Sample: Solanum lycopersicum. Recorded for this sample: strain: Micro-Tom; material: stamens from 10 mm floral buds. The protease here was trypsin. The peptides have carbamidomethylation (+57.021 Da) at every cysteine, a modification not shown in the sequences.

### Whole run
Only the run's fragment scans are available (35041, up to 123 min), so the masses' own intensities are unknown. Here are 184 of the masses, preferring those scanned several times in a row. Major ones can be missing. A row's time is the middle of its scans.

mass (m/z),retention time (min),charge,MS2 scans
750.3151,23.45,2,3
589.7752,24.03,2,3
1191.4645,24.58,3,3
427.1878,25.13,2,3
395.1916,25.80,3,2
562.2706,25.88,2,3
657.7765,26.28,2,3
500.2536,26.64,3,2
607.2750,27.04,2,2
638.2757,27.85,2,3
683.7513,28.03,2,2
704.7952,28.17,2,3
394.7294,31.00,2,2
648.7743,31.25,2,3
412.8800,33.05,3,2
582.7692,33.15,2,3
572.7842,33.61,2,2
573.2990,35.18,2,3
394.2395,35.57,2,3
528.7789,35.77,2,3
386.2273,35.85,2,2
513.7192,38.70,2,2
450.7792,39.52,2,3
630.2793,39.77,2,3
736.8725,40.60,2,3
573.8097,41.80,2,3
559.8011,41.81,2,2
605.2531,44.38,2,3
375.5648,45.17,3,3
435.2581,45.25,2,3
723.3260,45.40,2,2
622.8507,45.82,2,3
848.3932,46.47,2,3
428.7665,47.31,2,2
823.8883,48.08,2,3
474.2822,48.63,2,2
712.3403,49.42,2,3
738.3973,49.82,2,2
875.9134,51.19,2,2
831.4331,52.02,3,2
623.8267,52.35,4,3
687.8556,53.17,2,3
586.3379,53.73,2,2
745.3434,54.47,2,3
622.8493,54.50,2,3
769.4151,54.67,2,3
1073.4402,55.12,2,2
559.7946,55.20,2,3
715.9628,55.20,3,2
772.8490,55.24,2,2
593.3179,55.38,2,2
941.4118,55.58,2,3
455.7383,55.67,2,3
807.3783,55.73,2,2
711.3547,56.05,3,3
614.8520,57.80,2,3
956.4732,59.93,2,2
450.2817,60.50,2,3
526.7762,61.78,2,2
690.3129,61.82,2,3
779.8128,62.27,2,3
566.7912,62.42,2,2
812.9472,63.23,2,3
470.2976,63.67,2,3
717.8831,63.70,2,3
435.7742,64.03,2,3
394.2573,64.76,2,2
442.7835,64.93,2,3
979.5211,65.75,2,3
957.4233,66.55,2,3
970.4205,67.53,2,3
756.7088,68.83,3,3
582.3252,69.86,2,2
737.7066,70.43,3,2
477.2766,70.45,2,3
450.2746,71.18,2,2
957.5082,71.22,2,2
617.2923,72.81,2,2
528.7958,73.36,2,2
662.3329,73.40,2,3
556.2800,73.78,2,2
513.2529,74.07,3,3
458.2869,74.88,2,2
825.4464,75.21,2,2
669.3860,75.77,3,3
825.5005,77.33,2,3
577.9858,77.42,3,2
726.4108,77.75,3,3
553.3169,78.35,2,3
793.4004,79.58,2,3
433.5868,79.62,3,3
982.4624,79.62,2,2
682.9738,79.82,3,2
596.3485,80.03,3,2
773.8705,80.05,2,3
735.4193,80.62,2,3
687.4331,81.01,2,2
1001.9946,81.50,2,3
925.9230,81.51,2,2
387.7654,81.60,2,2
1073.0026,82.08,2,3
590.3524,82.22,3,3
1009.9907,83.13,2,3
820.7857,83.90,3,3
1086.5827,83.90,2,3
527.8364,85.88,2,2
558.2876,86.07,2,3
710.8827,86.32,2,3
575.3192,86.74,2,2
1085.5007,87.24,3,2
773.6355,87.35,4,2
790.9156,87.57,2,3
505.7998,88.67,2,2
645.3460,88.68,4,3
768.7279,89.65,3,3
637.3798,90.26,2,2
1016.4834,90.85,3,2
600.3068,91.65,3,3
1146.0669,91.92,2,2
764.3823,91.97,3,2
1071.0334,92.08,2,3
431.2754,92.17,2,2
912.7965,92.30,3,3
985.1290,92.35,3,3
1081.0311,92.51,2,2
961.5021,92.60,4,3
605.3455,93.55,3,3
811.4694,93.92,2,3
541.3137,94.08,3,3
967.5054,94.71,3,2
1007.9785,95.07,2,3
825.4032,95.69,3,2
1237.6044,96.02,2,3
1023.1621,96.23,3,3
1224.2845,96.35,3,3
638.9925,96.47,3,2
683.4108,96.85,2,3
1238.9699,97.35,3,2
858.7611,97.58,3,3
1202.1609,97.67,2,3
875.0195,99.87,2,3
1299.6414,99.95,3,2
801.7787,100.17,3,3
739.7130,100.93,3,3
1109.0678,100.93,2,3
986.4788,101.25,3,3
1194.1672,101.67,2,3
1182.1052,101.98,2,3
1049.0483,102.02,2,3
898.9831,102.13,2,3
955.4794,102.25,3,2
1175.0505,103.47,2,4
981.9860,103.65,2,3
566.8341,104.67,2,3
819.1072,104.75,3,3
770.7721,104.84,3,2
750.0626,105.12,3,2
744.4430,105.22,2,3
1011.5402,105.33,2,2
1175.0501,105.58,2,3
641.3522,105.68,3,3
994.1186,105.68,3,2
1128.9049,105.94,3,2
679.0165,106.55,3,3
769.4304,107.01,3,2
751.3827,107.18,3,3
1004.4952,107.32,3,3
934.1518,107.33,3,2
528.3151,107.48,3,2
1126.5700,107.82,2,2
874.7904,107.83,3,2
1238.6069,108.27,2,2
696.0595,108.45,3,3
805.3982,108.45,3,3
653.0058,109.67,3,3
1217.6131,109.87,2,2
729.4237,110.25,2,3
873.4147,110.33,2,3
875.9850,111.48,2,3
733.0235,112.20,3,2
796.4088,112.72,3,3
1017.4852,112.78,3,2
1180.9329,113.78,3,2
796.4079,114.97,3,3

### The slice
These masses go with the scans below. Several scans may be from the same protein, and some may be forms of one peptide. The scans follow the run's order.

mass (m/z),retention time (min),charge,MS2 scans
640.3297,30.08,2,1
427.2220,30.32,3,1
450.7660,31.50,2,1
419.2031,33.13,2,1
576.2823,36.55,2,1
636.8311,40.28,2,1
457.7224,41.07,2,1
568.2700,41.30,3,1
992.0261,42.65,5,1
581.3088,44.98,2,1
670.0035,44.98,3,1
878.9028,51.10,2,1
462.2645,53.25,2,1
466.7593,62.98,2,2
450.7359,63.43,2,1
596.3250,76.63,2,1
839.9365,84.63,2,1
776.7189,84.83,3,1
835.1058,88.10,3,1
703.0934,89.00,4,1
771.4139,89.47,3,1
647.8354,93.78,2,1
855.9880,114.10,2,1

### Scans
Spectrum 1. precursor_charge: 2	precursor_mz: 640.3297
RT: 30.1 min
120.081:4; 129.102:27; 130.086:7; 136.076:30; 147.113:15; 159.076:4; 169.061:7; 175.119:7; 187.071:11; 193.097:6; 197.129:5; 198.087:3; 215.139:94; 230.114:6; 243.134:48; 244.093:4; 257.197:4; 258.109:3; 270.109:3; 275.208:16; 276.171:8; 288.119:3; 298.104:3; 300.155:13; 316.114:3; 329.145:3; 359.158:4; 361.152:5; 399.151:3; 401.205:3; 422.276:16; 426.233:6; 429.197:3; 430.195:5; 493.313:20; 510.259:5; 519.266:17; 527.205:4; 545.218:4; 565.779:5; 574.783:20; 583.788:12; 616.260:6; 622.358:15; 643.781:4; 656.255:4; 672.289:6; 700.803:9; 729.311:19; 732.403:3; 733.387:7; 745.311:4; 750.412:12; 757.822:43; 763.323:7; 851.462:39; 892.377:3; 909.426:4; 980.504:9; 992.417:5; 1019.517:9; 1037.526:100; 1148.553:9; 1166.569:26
Explained peaks: 120.081 -> imm F | 129.102 -> y(1)-H2O | 130.086 -> y(1)-NH3 | 147.113 -> y(1) | 159.076 -> int(EG-CO) | 169.061 -> int(EG-H2O) | 187.071 -> int(EG) | 215.139 -> a(2) | 230.114 -> int(TQ) | 243.134 -> b(2) | 257.197 -> y(2)-H2O | 258.109 -> int(QE) | 270.109 -> int(GET-H2O) | 275.208 -> y(2) | 276.171 -> int(FK) | 288.119 -> int(GET) | 298.104 -> int(EGE-H2O) | 300.155 -> b(3) | 316.114 -> int(EGE) | 329.145 -> int(QEA) | 359.158 -> int(ETQ) | 401.205 -> a(4) | 422.276 -> y(3) | 426.233 -> y(7)^2+ | 429.197 -> b(4) | 430.195 -> int(TQEA) | 493.313 -> y(4) | 510.259 -> y(9)-H2O^2+ | 519.266 -> y(9)^2+ | 574.783 -> y(10)-H2O^2+ | 583.788 -> y(10)^2+ | 622.358 -> y(5) | 732.403 -> y(6)-H2O | 733.387 -> y(6)-NH3 | 750.412 -> y(6) | 851.462 -> y(7) | 980.504 -> y(8) | 1019.517 -> y(9)-H2O | 1037.526 -> y(9) | 1148.553 -> y(10)-H2O | 1166.569 -> y(10)
Suggested sequence: LEGETQEAFKK (secure)
Source protein: Translationally-controlled tumor protein homolog (TCTP, Q6DUX3)

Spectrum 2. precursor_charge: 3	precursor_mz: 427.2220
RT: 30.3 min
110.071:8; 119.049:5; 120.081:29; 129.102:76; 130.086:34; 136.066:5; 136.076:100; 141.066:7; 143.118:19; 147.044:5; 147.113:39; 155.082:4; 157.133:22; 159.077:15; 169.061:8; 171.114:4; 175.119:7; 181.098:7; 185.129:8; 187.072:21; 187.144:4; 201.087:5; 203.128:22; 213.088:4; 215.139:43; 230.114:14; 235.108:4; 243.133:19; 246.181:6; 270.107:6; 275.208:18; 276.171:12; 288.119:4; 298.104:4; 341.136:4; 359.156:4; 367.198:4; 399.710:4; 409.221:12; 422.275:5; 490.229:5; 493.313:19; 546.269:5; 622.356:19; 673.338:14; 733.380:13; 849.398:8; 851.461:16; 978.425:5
The same neutral mass as scan 1, in a different charge state and at about the same time. Shared peaks include that scan's b(2), y(1), y(2), y(3), y(4), y(5) and y(7).
Explained peaks: 120.081 -> imm F | 129.102 -> y(1)-H2O | 130.086 -> y(1)-NH3 | 147.113 -> y(1) | 203.128 -> y(3)-NH3^2+ | 215.139 -> a(2) | 243.133 -> b(2) | 270.107 -> int(GET-H2O) | 275.208 -> y(2) | 288.119 -> int(GET) | 359.156 -> int(ETQ) | 367.198 -> y(6)-NH3^2+ | 422.275 -> y(3) | 493.313 -> y(4) | 622.356 -> y(5) | 851.461 -> y(7)
Suggested sequence: LEGETQEAFKK (secure)
Source protein: Translationally-controlled tumor protein homolog (TCTP, Q6DUX3)

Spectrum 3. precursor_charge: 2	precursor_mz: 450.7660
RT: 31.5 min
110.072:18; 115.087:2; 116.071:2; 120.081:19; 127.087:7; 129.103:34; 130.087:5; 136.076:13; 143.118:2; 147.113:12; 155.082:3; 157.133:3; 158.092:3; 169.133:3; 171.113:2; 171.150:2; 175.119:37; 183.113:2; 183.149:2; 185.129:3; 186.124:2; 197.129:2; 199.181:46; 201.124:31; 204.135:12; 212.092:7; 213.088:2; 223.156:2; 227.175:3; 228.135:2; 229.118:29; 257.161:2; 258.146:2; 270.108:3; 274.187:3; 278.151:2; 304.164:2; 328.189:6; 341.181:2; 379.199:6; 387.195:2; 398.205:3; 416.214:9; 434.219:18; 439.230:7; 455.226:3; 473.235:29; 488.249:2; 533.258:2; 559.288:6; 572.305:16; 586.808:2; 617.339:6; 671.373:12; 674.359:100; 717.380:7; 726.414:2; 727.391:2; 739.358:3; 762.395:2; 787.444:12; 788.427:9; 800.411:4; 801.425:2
Explained peaks: 158.092 -> y(1)-NH3 | 175.119 -> y(1) | 199.181 -> a(2) | 227.175 -> b(2) | 228.135 -> int(IGG) | 257.161 -> y(2)-NH3 | 274.187 -> y(2) | 617.339 -> y(6) | 674.359 -> y(7) | 726.414 -> b(8) | 787.444 -> y(8)
Suggested sequence: LIGGSQAVR (secure)
Source protein: Mitochondrial import inner membrane translocase subunit TIM17-2-like (LOC101258028, A0A3Q7IVM2)
Probably mixed in: VEVVGPDGK [z=2] - 147.113 -> y(1) | 204.135 -> y(2) | 229.118 -> b(2) | 328.189 -> b(3) | 416.214 -> y(4) | 473.235 -> y(5) | 572.305 -> y(6) | 671.373 -> y(7) | 800.411 -> y(8)

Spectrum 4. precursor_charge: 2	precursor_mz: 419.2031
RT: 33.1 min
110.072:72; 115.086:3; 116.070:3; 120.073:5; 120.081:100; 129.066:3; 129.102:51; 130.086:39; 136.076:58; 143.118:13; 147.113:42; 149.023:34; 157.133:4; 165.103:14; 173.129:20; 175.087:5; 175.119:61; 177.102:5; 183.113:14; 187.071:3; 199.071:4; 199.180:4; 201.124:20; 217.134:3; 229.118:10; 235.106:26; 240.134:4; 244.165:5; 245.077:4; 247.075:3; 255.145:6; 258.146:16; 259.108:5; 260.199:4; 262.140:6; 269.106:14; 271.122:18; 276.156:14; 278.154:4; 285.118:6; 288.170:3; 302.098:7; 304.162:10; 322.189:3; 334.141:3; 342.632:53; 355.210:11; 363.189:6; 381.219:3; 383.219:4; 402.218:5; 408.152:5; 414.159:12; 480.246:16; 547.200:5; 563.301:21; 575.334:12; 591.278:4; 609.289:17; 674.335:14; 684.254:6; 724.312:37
Explained peaks: 120.081 -> imm F | 129.102 -> y(1)-H2O | 130.086 -> y(1)-NH3 | 147.113 -> y(1) | 201.124 -> a(2) | 229.118 -> b(2) | 258.146 -> y(2)-H2O | 276.156 -> y(2) | 302.098 -> int(DEG) | 334.141 -> int(EGF) | 480.246 -> y(4) | 591.278 -> y(5)-H2O | 609.289 -> y(5) | 724.312 -> y(6)
Suggested sequence: LDEGFEK (secure)
Source protein: O-fucosyltransferase family protein (LOC101266139, A0A3Q7HCV5)

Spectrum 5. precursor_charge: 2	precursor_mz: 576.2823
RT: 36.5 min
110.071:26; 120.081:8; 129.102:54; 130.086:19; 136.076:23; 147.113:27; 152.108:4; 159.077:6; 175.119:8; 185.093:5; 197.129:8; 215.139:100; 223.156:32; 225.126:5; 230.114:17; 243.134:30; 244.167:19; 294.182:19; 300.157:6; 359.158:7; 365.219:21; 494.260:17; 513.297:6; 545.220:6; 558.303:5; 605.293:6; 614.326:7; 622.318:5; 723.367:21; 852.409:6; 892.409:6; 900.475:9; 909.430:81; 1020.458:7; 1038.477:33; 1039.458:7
Relative to scan 2, the neutral mass is about 128.09 Da lighter. Recurring here: scan 2's b(2) and y(1). Shifted by that mass: that scan's y(3) to 294.182 (y(2) here), y(4) to 365.219 (y(3) here), y(5) to 494.260 (y(4) here), y(7) to 723.367 (y(6) here).
Explained peaks: 120.081 -> imm F | 129.102 -> y(1)-H2O | 130.086 -> y(1)-NH3 | 147.113 -> y(1) | 215.139 -> a(2) | 225.126 -> b(2)-H2O | 230.114 -> int(TQ) | 243.134 -> b(2) | 294.182 -> y(2) | 300.157 -> b(3) | 359.158 -> int(ETQ) | 365.219 -> y(3) | 494.260 -> y(4) | 605.293 -> y(5)-NH3 | 622.318 -> y(5) | 723.367 -> y(6) | 852.409 -> y(7) | 892.409 -> y(8)-NH3 | 909.430 -> y(8) | 1020.458 -> y(9)-H2O | 1038.477 -> y(9)
Suggested sequence: LEGETQEAFK (secure)
Source protein: Translationally-controlled tumor protein homolog (TCTP, Q6DUX3)

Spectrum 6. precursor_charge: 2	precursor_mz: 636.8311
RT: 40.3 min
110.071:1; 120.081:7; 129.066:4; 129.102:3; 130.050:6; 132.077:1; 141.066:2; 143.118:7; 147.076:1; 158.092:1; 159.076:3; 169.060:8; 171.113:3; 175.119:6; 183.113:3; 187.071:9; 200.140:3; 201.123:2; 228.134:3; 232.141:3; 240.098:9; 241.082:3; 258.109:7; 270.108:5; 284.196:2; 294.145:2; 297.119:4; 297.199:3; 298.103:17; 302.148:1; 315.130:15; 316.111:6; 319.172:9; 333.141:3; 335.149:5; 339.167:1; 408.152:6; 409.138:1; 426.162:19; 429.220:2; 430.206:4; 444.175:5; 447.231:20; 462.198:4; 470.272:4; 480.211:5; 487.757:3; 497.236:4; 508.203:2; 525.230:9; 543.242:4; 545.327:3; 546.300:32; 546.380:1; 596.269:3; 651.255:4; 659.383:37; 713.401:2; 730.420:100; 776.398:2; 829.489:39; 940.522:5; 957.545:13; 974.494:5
Explained peaks: 143.118 -> int(VA-CO) | 158.092 -> y(1)-NH3 | 159.076 -> a(2) | 169.060 -> b(2)-H2O | 171.113 -> int(VA) | 175.119 -> y(1) | 187.071 -> b(2) | 200.140 -> int(QV-CO) | 228.134 -> int(QV) | 232.141 -> y(2) | 240.098 -> int(EQ-H2O) | 258.109 -> int(EQ) | 284.196 -> int(VAL) | 297.119 -> int(GEQ-H2O) | 298.103 -> b(3)-H2O | 302.148 -> y(3)-NH3 | 315.130 -> int(GEQ) | 316.111 -> b(3) | 319.172 -> y(3) | 426.162 -> b(4)-H2O | 429.220 -> y(4)-H2O | 430.206 -> y(4)-NH3 | 444.175 -> b(4) | 447.231 -> y(4) | 470.272 -> y(9)-H2O^2+ | 525.230 -> b(5)-H2O | 543.242 -> b(5) | 546.300 -> y(5) | 596.269 -> b(6)-H2O | 659.383 -> y(6) | 713.401 -> y(7)-NH3 | 730.420 -> y(7) | 829.489 -> y(8) | 940.522 -> y(9)-NH3 | 957.545 -> y(9)
Suggested sequence: EGEQVALVQSGR (secure)
Source protein: Pyruvate kinase (A0A3Q7G2Q9)

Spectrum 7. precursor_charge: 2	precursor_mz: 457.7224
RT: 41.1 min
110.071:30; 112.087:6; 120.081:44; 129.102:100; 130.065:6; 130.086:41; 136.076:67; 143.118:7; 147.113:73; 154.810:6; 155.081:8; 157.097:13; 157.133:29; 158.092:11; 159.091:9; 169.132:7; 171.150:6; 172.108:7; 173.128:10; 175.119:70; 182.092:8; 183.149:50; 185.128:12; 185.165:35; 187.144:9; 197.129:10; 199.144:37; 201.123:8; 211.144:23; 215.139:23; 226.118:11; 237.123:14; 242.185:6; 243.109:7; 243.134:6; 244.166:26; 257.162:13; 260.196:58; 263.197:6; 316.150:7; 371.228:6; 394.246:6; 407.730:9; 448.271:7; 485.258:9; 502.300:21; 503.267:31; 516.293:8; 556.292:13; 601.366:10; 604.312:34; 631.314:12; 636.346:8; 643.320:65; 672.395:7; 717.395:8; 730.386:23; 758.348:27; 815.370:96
Explained peaks: 112.087 -> imm R-NH3 | 120.081 -> imm F | 129.102 -> a(2) | 136.076 -> imm Y | 157.097 -> b(2) | 158.092 -> y(1)-NH3 | 175.119 -> y(1) | 485.258 -> y(3) | 556.292 -> y(4) | 643.320 -> y(5) | 758.348 -> y(6) | 815.370 -> y(7)
Suggested sequence: VGDSAYFR (secure)
Source protein: NAC domain-containing protein (A0A3Q7F664)

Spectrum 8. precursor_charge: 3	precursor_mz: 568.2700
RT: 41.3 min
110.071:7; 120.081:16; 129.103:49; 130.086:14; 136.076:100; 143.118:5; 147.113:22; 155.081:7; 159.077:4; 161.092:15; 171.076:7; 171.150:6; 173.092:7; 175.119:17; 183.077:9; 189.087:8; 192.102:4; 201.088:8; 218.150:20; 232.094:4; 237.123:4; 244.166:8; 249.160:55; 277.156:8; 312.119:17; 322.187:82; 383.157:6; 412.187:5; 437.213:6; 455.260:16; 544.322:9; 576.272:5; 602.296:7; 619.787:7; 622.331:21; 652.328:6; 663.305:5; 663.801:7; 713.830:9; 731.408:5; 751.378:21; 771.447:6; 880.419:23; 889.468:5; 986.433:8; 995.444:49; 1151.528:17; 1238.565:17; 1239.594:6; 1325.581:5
Explained peaks: 120.081 -> imm F | 136.076 -> imm Y | 161.092 -> int(TS-CO) | 171.076 -> int(TS-H2O) | 175.119 -> y(1) | 189.087 -> int(TS) | 232.094 -> int(SSG) | 249.160 -> a(2) | 277.156 -> b(2) | 322.187 -> y(2) | 437.213 -> y(3) | 576.272 -> y(10)^2+ | 619.787 -> y(11)^2+ | 622.331 -> y(5) | 663.305 -> y(12)^2+ | 663.801 -> y(12)^2+ iso1 | 713.830 -> y(13)^2+ | 751.378 -> y(6) | 880.419 -> y(7) | 995.444 -> y(8) | 1151.528 -> y(10) | 1238.565 -> y(11)
Suggested sequence: IYTSSGVDEEGKDFR (secure)
Source protein: O-fucosyltransferase family protein (LOC101266139, A0A3Q7HCV5)

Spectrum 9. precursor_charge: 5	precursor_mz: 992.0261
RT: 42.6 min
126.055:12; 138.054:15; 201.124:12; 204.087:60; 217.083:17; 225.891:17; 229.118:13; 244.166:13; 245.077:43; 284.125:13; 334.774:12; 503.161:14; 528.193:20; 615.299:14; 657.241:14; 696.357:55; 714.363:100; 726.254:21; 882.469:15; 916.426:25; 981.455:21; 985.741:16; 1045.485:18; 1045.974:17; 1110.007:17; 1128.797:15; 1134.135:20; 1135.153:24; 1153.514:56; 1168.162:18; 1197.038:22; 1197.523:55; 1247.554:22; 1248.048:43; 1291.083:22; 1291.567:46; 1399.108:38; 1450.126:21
Explained peaks: none made
Suggested sequence: none found

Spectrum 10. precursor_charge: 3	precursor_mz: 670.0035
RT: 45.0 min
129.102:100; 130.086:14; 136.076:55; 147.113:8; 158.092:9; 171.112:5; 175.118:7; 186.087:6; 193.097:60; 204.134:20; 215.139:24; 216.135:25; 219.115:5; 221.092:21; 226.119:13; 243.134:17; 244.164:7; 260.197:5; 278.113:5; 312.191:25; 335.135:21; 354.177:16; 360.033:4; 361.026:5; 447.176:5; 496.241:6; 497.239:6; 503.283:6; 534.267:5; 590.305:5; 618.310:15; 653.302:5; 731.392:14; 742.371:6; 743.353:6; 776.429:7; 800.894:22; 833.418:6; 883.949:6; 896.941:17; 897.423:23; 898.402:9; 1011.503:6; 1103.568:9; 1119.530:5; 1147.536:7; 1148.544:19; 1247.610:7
Explained peaks: 129.102 -> y(1)-H2O | 130.086 -> y(1)-NH3 | 147.113 -> y(1) | 216.135 -> b(2) | 260.197 -> y(2) | 503.283 -> y(5) | 618.310 -> y(6) | 731.392 -> y(7) | 743.353 -> b(7)-H2O | 896.941 -> y(16)^2+ | 1119.530 -> y(10)
Suggested sequence: SKTEESVKCEVIDGGELK (probable)
Source protein: Pyruvate kinase (A0A3Q7G2Q9)

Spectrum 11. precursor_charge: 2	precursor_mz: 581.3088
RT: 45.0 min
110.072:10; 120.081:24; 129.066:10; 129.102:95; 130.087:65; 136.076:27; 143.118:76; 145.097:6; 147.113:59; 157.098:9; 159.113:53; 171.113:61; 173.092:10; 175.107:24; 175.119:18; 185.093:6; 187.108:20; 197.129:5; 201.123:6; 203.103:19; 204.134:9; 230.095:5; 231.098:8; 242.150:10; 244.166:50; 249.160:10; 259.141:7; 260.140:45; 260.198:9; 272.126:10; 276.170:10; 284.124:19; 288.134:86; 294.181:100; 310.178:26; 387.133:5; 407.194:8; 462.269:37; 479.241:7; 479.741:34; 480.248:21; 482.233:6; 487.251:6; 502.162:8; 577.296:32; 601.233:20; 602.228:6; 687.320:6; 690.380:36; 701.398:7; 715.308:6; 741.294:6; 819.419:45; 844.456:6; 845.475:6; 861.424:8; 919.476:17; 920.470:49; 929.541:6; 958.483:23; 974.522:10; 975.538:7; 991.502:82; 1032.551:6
Explained peaks: 143.118 -> a(2) | 171.113 -> b(2) | 175.119 -> y(1) | 242.150 -> b(3) | 259.141 -> y(2)-NH3 | 276.170 -> y(2) | 462.269 -> y(4) | 487.251 -> y(9)-H2O^2+ | 577.296 -> y(5) | 690.380 -> y(6) | 819.419 -> y(7) | 920.470 -> y(8) | 991.502 -> y(9)
Suggested sequence: AVATEIDSVTR (secure)
Source protein: Translin (LOC101263654, A0A3Q7INI7)

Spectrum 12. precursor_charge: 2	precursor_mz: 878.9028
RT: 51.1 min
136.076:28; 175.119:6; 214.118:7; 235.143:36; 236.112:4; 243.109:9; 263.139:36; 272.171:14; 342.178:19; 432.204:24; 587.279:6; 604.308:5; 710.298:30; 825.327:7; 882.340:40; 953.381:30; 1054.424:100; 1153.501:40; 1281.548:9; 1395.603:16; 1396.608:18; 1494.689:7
Explained peaks: 136.076 -> imm Y | 175.119 -> y(1) | 214.118 -> int(VN) | 235.143 -> a(2) | 243.109 -> int(NQ) | 263.139 -> b(2) | 272.171 -> y(2) | 342.178 -> int(VNQ) | 432.204 -> y(3) | 587.279 -> b(5)-NH3 | 604.308 -> b(5) | 710.298 -> y(5) | 825.327 -> y(6) | 882.340 -> y(7) | 953.381 -> y(8) | 1054.424 -> y(9) | 1153.501 -> y(10) | 1281.548 -> y(11) | 1395.603 -> y(12) | 1396.608 -> y(12) iso1 | 1494.689 -> y(13)
Suggested sequence: YVVNQVTAGDYDCPR (secure)
Source protein: Translin (LOC101263654, A0A3Q7INI7)

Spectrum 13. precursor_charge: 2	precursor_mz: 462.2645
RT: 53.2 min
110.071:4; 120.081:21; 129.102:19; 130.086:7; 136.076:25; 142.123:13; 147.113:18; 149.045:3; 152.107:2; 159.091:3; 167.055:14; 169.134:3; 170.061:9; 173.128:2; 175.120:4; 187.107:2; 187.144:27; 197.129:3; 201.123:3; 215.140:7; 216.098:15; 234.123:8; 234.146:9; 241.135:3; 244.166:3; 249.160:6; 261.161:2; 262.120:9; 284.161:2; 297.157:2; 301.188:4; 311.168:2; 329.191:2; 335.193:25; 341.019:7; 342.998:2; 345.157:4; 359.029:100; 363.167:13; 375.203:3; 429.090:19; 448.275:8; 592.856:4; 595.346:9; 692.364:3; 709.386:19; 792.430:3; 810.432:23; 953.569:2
Explained peaks: 120.081 -> imm F | 129.102 -> y(1)-H2O | 130.086 -> y(1)-NH3 | 147.113 -> y(1) | 187.144 -> a(2) | 197.129 -> b(2)-H2O | 215.140 -> b(2) | 234.146 -> y(2) | 301.188 -> a(3) | 311.168 -> b(3)-H2O | 335.193 -> y(3) | 345.157 -> int(TNF-H2O) | 363.167 -> int(TNF) | 375.203 -> int(NFL) | 448.275 -> y(4) | 595.346 -> y(5) | 692.364 -> y(6)-NH3 | 709.386 -> y(6) | 792.430 -> y(7)-H2O | 810.432 -> y(7)
Suggested sequence: ITNFLTSK (secure)
Source protein: O-fucosyltransferase family protein (LOC101266139, A0A3Q7HCV5)

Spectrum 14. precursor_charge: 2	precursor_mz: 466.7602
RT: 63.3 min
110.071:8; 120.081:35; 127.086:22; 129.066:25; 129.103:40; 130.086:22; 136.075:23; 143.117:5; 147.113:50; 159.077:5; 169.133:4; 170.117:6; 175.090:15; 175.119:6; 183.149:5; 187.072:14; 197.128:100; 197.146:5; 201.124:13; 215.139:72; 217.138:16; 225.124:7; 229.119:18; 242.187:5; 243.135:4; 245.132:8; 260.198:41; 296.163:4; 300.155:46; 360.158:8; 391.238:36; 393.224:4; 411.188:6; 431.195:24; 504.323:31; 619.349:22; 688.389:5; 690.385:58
Explained peaks: 129.103 -> y(1)-H2O | 130.086 -> y(1)-NH3 | 147.113 -> y(1) | 159.077 -> int(AD-CO) | 187.072 -> int(AD) | 201.124 -> int(DI-CO) | 215.139 -> a(2) | 217.138 -> int(IM-CO) | 225.124 -> b(2)-H2O | 229.119 -> int(DI) | 242.187 -> y(2)-H2O | 243.135 -> b(2) | 245.132 -> int(IM) | 260.198 -> y(2) | 296.163 -> b(3)-H2O | 300.155 -> int(IAD) | 360.158 -> int(DIM) | 391.238 -> y(3) | 411.188 -> b(4)-H2O | 431.195 -> int(ADIM) | 504.323 -> y(4) | 619.349 -> y(5) | 690.385 -> y(6)
Suggested sequence: EIADIMLK (probable)

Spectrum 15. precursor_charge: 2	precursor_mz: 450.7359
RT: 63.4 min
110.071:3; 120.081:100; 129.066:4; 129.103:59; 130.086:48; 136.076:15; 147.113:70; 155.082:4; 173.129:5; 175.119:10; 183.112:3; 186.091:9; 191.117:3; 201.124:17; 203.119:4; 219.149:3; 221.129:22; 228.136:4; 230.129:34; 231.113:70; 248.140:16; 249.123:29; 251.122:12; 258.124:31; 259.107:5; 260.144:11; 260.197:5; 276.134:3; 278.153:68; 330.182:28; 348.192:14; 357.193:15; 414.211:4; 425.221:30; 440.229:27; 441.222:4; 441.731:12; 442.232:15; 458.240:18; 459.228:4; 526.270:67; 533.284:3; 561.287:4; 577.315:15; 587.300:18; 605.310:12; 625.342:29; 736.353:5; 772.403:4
Explained peaks: 120.081 -> imm F | 129.103 -> y(1)-H2O | 130.086 -> y(1)-NH3 | 147.113 -> y(1) | 173.129 -> int(VT-CO) | 183.112 -> int(VT-H2O) | 201.124 -> int(VT) | 221.129 -> int(TF-CO) | 231.113 -> int(TF-H2O) | 248.140 -> a(2) | 249.123 -> int(TF) | 258.124 -> b(2)-H2O | 259.107 -> b(2)-NH3 | 260.144 -> y(2)-H2O | 276.134 -> b(2) | 278.153 -> y(2) | 330.182 -> int(FVT-H2O) | 348.192 -> int(FVT) | 357.193 -> b(3)-H2O | 425.221 -> y(3) | 441.731 -> precursor-H2O^2+ | 458.240 -> b(4)-H2O | 459.228 -> b(4)-NH3 | 526.270 -> y(4) | 605.310 -> b(5)-H2O | 625.342 -> y(5) | 736.353 -> b(6)-H2O | 772.403 -> y(6)
Suggested sequence: QFVTFMK (secure)
Source protein: Translationally-controlled tumor protein homolog (TCTP, Q6DUX3)

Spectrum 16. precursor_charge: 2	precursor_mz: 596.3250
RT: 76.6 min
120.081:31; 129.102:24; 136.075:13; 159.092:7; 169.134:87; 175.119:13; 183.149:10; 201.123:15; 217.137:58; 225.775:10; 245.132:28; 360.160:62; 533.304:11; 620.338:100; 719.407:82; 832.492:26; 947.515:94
Explained peaks: 175.119 -> y(1) | 201.123 -> int(IS) | 217.137 -> a(2) | 245.132 -> b(2) | 360.160 -> b(3) | 533.304 -> y(5) | 620.338 -> y(6) | 719.407 -> y(7) | 832.492 -> y(8) | 947.515 -> y(9)
Suggested sequence: LMDIVSAISSR (secure)
Source protein: O-fucosyltransferase family protein (LOC101266139, A0A3Q7HCV5)

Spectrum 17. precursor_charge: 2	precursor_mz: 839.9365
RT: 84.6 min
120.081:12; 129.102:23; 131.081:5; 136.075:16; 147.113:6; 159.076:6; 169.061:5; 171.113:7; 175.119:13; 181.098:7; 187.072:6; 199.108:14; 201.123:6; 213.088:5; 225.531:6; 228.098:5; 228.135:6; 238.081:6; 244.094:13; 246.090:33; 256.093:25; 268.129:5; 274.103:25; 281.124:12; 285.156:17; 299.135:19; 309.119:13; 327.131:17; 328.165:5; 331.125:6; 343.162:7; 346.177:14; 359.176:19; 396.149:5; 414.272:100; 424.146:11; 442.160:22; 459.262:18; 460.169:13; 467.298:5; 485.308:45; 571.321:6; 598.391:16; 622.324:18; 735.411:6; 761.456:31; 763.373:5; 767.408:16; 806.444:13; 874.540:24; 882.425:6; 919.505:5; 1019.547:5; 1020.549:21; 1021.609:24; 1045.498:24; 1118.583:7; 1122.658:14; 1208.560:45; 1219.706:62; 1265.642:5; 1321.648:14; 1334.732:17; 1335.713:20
Explained peaks: 120.081 -> imm F | 129.102 -> y(1)-H2O | 136.075 -> imm Y | 147.113 -> y(1) | 159.076 -> a(2) | 169.061 -> b(2)-H2O | 171.113 -> int(GL) | 181.098 -> int(PT-H2O) | 187.072 -> b(2) | 199.108 -> int(PT) | 213.088 -> int(DP) | 256.093 -> b(3)-H2O | 274.103 -> b(3) | 327.131 -> b(4)-H2O | 328.165 -> int(PTF-H2O) | 331.125 -> int(GSAD) | 346.177 -> int(PTF) | 414.272 -> y(4) | 442.160 -> b(5)-H2O | 459.262 -> int(PTFL) | 460.169 -> b(5) | 485.308 -> y(5) | 598.391 -> y(6) | 622.324 -> int(PTFLY) | 735.411 -> int(PTFLYI) | 761.456 -> y(7) | 874.540 -> y(8) | 1021.609 -> y(9) | 1122.658 -> y(10) | 1219.706 -> y(11) | 1334.732 -> y(12)
Suggested sequence: EGSADPTFLYIAPGLK (secure)
Source protein: a variant or close relative of Translationally-controlled tumor protein homolog (TCTP, Q6DUX3)

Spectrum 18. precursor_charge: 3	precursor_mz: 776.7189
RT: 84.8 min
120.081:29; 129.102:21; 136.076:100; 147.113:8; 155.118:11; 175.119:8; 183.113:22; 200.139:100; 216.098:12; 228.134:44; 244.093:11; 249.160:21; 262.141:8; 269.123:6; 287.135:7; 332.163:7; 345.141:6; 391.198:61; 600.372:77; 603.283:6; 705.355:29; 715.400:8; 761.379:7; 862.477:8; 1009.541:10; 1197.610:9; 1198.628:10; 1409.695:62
Explained peaks: 120.081 -> imm F | 129.102 -> y(1)-H2O | 136.076 -> imm Y | 147.113 -> y(1) | 200.139 -> a(2) | 216.098 -> int(TN) | 228.134 -> b(2) | 244.093 -> int(NE) | 262.141 -> y(2) | 269.123 -> int(ATN-H2O) | 287.135 -> int(ATN) | 345.141 -> int(TNE) | 391.198 -> b(3) | 600.372 -> y(5) | 705.355 -> y(12)^2+ | 715.400 -> y(6) | 862.477 -> y(7) | 1009.541 -> y(8) | 1197.610 -> y(10) | 1409.695 -> y(12)
Suggested sequence: NLYIATNEPDTSFFDPLKDK (secure)
Source protein: O-fucosyltransferase family protein (LOC101266139, A0A3Q7HCV5)

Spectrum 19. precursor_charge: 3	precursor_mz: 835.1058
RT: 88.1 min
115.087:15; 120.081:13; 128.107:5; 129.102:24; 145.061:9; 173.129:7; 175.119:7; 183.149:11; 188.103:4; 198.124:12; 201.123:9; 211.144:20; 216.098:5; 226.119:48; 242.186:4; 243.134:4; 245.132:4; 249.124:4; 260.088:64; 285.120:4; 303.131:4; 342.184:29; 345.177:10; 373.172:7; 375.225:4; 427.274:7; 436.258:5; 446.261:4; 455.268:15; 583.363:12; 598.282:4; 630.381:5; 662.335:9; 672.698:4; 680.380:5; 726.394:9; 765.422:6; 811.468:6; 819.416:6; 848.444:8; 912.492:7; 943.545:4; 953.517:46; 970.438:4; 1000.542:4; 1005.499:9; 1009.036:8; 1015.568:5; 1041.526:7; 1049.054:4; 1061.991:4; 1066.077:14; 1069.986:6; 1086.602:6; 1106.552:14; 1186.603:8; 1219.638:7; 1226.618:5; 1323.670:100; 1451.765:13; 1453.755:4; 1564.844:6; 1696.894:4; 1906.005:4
Explained peaks: 120.081 -> imm F | 145.061 -> b(2) | 175.119 -> y(1) | 183.149 -> int(LP-CO) | 198.124 -> int(PQ-CO) | 211.144 -> int(LP) | 226.119 -> int(PQ) | 242.186 -> int(LK) | 245.132 -> int(IM) | 249.124 -> int(FT) | 260.088 -> b(3) | 342.184 -> int(PIM) | 345.177 -> a(4) | 373.172 -> b(4) | 436.258 -> int(LPQP) | 455.268 -> int(PIML) | 583.363 -> int(PIMLK) | 598.282 -> b(6) | 662.335 -> y(11)^2+ | 680.380 -> int(PQPIML) | 726.394 -> y(12)^2+ | 765.422 -> y(6) | 848.444 -> y(14)^2+ | 912.492 -> y(7) | 953.517 -> y(16)^2+ | 1009.036 -> y(17)-NH3^2+ | 1041.526 -> y(8) | 1066.077 -> y(18)^2+ | 1226.618 -> y(10) | 1323.670 -> y(11) | 1451.765 -> y(12) | 1564.844 -> y(13) | 1906.005 -> y(16)
Suggested sequence: SGDLPQPIMLKPGQEFTFTIQR (secure)
Source protein: Pyruvate kinase (A0A3Q7G2Q9)
Probably mixed in: TNSFLTWESLESVR [z=2] - 216.098 -> b(2) | 303.131 -> b(3) | 819.416 -> y(7) | 1005.499 -> y(8) | 1106.552 -> y(9) | 1219.638 -> y(10)

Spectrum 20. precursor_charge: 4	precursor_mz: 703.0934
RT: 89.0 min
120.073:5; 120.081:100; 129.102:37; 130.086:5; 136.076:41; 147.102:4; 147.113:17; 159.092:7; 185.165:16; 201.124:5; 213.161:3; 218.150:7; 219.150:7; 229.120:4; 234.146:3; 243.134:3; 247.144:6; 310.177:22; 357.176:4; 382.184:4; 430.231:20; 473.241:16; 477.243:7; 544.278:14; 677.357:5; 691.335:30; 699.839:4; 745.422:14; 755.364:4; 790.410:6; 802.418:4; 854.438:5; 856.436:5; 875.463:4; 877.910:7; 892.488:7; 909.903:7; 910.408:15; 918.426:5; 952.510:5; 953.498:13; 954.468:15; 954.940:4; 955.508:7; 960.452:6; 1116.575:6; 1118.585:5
Explained peaks: 120.081 -> imm F | 129.102 -> y(1)-H2O | 130.086 -> y(1)-NH3 | 136.076 -> imm Y | 147.113 -> y(1) | 185.165 -> int(LV-CO) | 201.124 -> int(DL-CO) | 213.161 -> int(LV) | 219.150 -> int(FV-CO) | 229.120 -> int(DL) | 247.144 -> int(FV) | 310.177 -> y(2) | 357.176 -> int(DLQ) | 473.241 -> y(3) | 544.278 -> y(4) | 691.335 -> y(5) | 699.839 -> y(12)^2+ | 745.422 -> b(6) | 790.410 -> y(6) | 875.463 -> b(7)-NH3 | 877.910 -> y(16)-CH4SO^2+ | 892.488 -> b(7) | 909.903 -> y(16)^2+ | 918.426 -> b(16)^2+
Suggested sequence: IKDLQFFVGESM(+15.99)HDDGALVFAYYK (probable)
Source protein: Translationally-controlled tumor protein homolog (TCTP, Q6DUX3)

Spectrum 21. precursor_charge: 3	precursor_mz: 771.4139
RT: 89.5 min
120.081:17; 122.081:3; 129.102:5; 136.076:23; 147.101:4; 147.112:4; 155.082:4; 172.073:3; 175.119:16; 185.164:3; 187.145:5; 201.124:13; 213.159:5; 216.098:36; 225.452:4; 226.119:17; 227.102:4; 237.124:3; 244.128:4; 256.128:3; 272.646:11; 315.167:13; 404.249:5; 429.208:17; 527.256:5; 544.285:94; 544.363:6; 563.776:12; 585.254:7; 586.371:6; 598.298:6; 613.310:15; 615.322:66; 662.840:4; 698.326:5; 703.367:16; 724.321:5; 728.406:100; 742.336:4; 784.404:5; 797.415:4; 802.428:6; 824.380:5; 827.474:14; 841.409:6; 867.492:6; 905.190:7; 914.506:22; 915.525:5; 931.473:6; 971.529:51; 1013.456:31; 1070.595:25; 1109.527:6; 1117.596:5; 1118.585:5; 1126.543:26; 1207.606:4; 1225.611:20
Explained peaks: none made
Suggested sequence: none found

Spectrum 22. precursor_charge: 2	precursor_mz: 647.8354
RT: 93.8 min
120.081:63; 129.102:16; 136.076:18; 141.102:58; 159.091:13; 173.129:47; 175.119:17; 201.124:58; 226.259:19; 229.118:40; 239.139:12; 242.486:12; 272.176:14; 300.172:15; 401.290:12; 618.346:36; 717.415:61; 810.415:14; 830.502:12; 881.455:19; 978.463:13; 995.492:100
Explained peaks: 136.076 -> imm Y | 159.091 -> imm W | 175.119 -> y(1) | 272.176 -> a(2) | 300.172 -> b(2) | 401.290 -> y(3) | 810.415 -> y(6) | 881.455 -> y(7) | 978.463 -> y(8)-NH3 | 995.492 -> y(8)
Suggested sequence: IWNAMYDLLR (secure)
Source protein: Methyltransferase (LOC101254967, A0A3Q7F0B4)

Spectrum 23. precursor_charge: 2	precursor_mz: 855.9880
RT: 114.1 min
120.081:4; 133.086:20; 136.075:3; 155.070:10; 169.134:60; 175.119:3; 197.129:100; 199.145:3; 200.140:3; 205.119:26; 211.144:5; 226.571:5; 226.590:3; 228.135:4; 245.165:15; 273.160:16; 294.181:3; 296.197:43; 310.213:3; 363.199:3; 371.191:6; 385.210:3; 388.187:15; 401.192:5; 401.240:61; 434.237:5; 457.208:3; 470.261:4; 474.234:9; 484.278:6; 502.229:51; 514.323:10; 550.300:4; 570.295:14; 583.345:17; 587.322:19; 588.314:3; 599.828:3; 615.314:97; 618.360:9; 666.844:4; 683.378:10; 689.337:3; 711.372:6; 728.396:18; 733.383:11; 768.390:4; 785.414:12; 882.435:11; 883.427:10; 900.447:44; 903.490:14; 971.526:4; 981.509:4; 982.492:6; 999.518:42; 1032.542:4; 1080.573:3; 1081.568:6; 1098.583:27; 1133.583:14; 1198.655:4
Explained peaks: none made
Suggested sequence: no confident match
Seems to contain ions of: VPITLLEYSMNAVTEGIDAIASTR [z=3] - 175.119 -> y(1) | 197.129 -> b(2) | 310.213 -> b(3) | 363.199 -> y(3) | 434.237 -> y(4) | 618.360 -> y(6) | 733.383 -> y(7) | 903.490 -> y(9) | 1133.583 -> y(11)

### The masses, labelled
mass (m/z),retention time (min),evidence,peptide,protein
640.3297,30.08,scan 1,LEGETQEAFKK,TCTP
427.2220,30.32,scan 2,LEGETQEAFKK,TCTP
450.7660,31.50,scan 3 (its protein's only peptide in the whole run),LIGGSQAVR,Mitochondrial import inner membrane translocase subunit TIM17-2-like (A0A3Q7IVM2) (rests on one peptide)
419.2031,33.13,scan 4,LDEGFEK,O-fucosyltransferase family protein (A0A3Q7HCV5)
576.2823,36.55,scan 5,LEGETQEAFK,TCTP
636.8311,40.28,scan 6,EGEQVALVQSGR,Pyruvate kinase (A0A3Q7G2Q9)
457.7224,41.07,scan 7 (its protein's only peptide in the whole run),VGDSAYFR,NAC domain-containing protein (A0A3Q7F664) (rests on one peptide)
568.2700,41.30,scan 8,IYTSSGVDEEGKDFR,O-fucosyltransferase family protein (A0A3Q7HCV5)
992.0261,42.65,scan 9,not assigned,-
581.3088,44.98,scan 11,AVATEIDSVTR,Translin (A0A3Q7INI7)
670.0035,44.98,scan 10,SKTEESVKCEVIDGGELK,Pyruvate kinase (A0A3Q7G2Q9)
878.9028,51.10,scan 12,YVVNQVTAGDYDCPR,Translin (A0A3Q7INI7)
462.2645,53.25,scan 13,ITNFLTSK,O-fucosyltransferase family protein (A0A3Q7HCV5)
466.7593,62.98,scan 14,EIADIMLK,-
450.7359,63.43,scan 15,QFVTFMK,TCTP
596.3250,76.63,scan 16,LMDIVSAISSR,O-fucosyltransferase family protein (A0A3Q7HCV5)
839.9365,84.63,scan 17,EGSADPTFLYIAPGLK,a variant or close relative of TCTP
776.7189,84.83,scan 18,NLYIATNEPDTSFFDPLKDK,O-fucosyltransferase family protein (A0A3Q7HCV5)
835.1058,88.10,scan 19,SGDLPQPIMLKPGQEFTFTIQR,Pyruvate kinase (A0A3Q7G2Q9)
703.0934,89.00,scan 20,IKDLQFFVGESM(+15.99)HDDGALVFAYYK,TCTP
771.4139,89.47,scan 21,not assigned,-
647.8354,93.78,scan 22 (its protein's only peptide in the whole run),IWNAMYDLLR,Methyltransferase (A0A3Q7F0B4) (rests on one peptide)
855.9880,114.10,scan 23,not assigned,-

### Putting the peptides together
- Scans 1, 2, 5, 15, 17 and 20: 5 peptides of Translationally-controlled tumor protein homolog (TCTP, Q6DUX3) or of its close relatives.
- Scans 4, 8, 13, 16 and 18: 5 peptides of O-fucosyltransferase family protein (LOC101266139, A0A3Q7HCV5). These scans cover residues 63-70, 235-241, 323-337, 431-441 and 488-507 of its 582 residues.
- Scans 6, 10 and 19: 3 peptides of Pyruvate kinase (A0A3Q7G2Q9). These scans cover residues 182-203, 241-258 and 550-561 of its 578 residues.
- Scans 11 and 12: 2 peptides of Translin (LOC101263654, A0A3Q7INI7). These scans cover residues 90-100 and 214-228 of its 293 residues.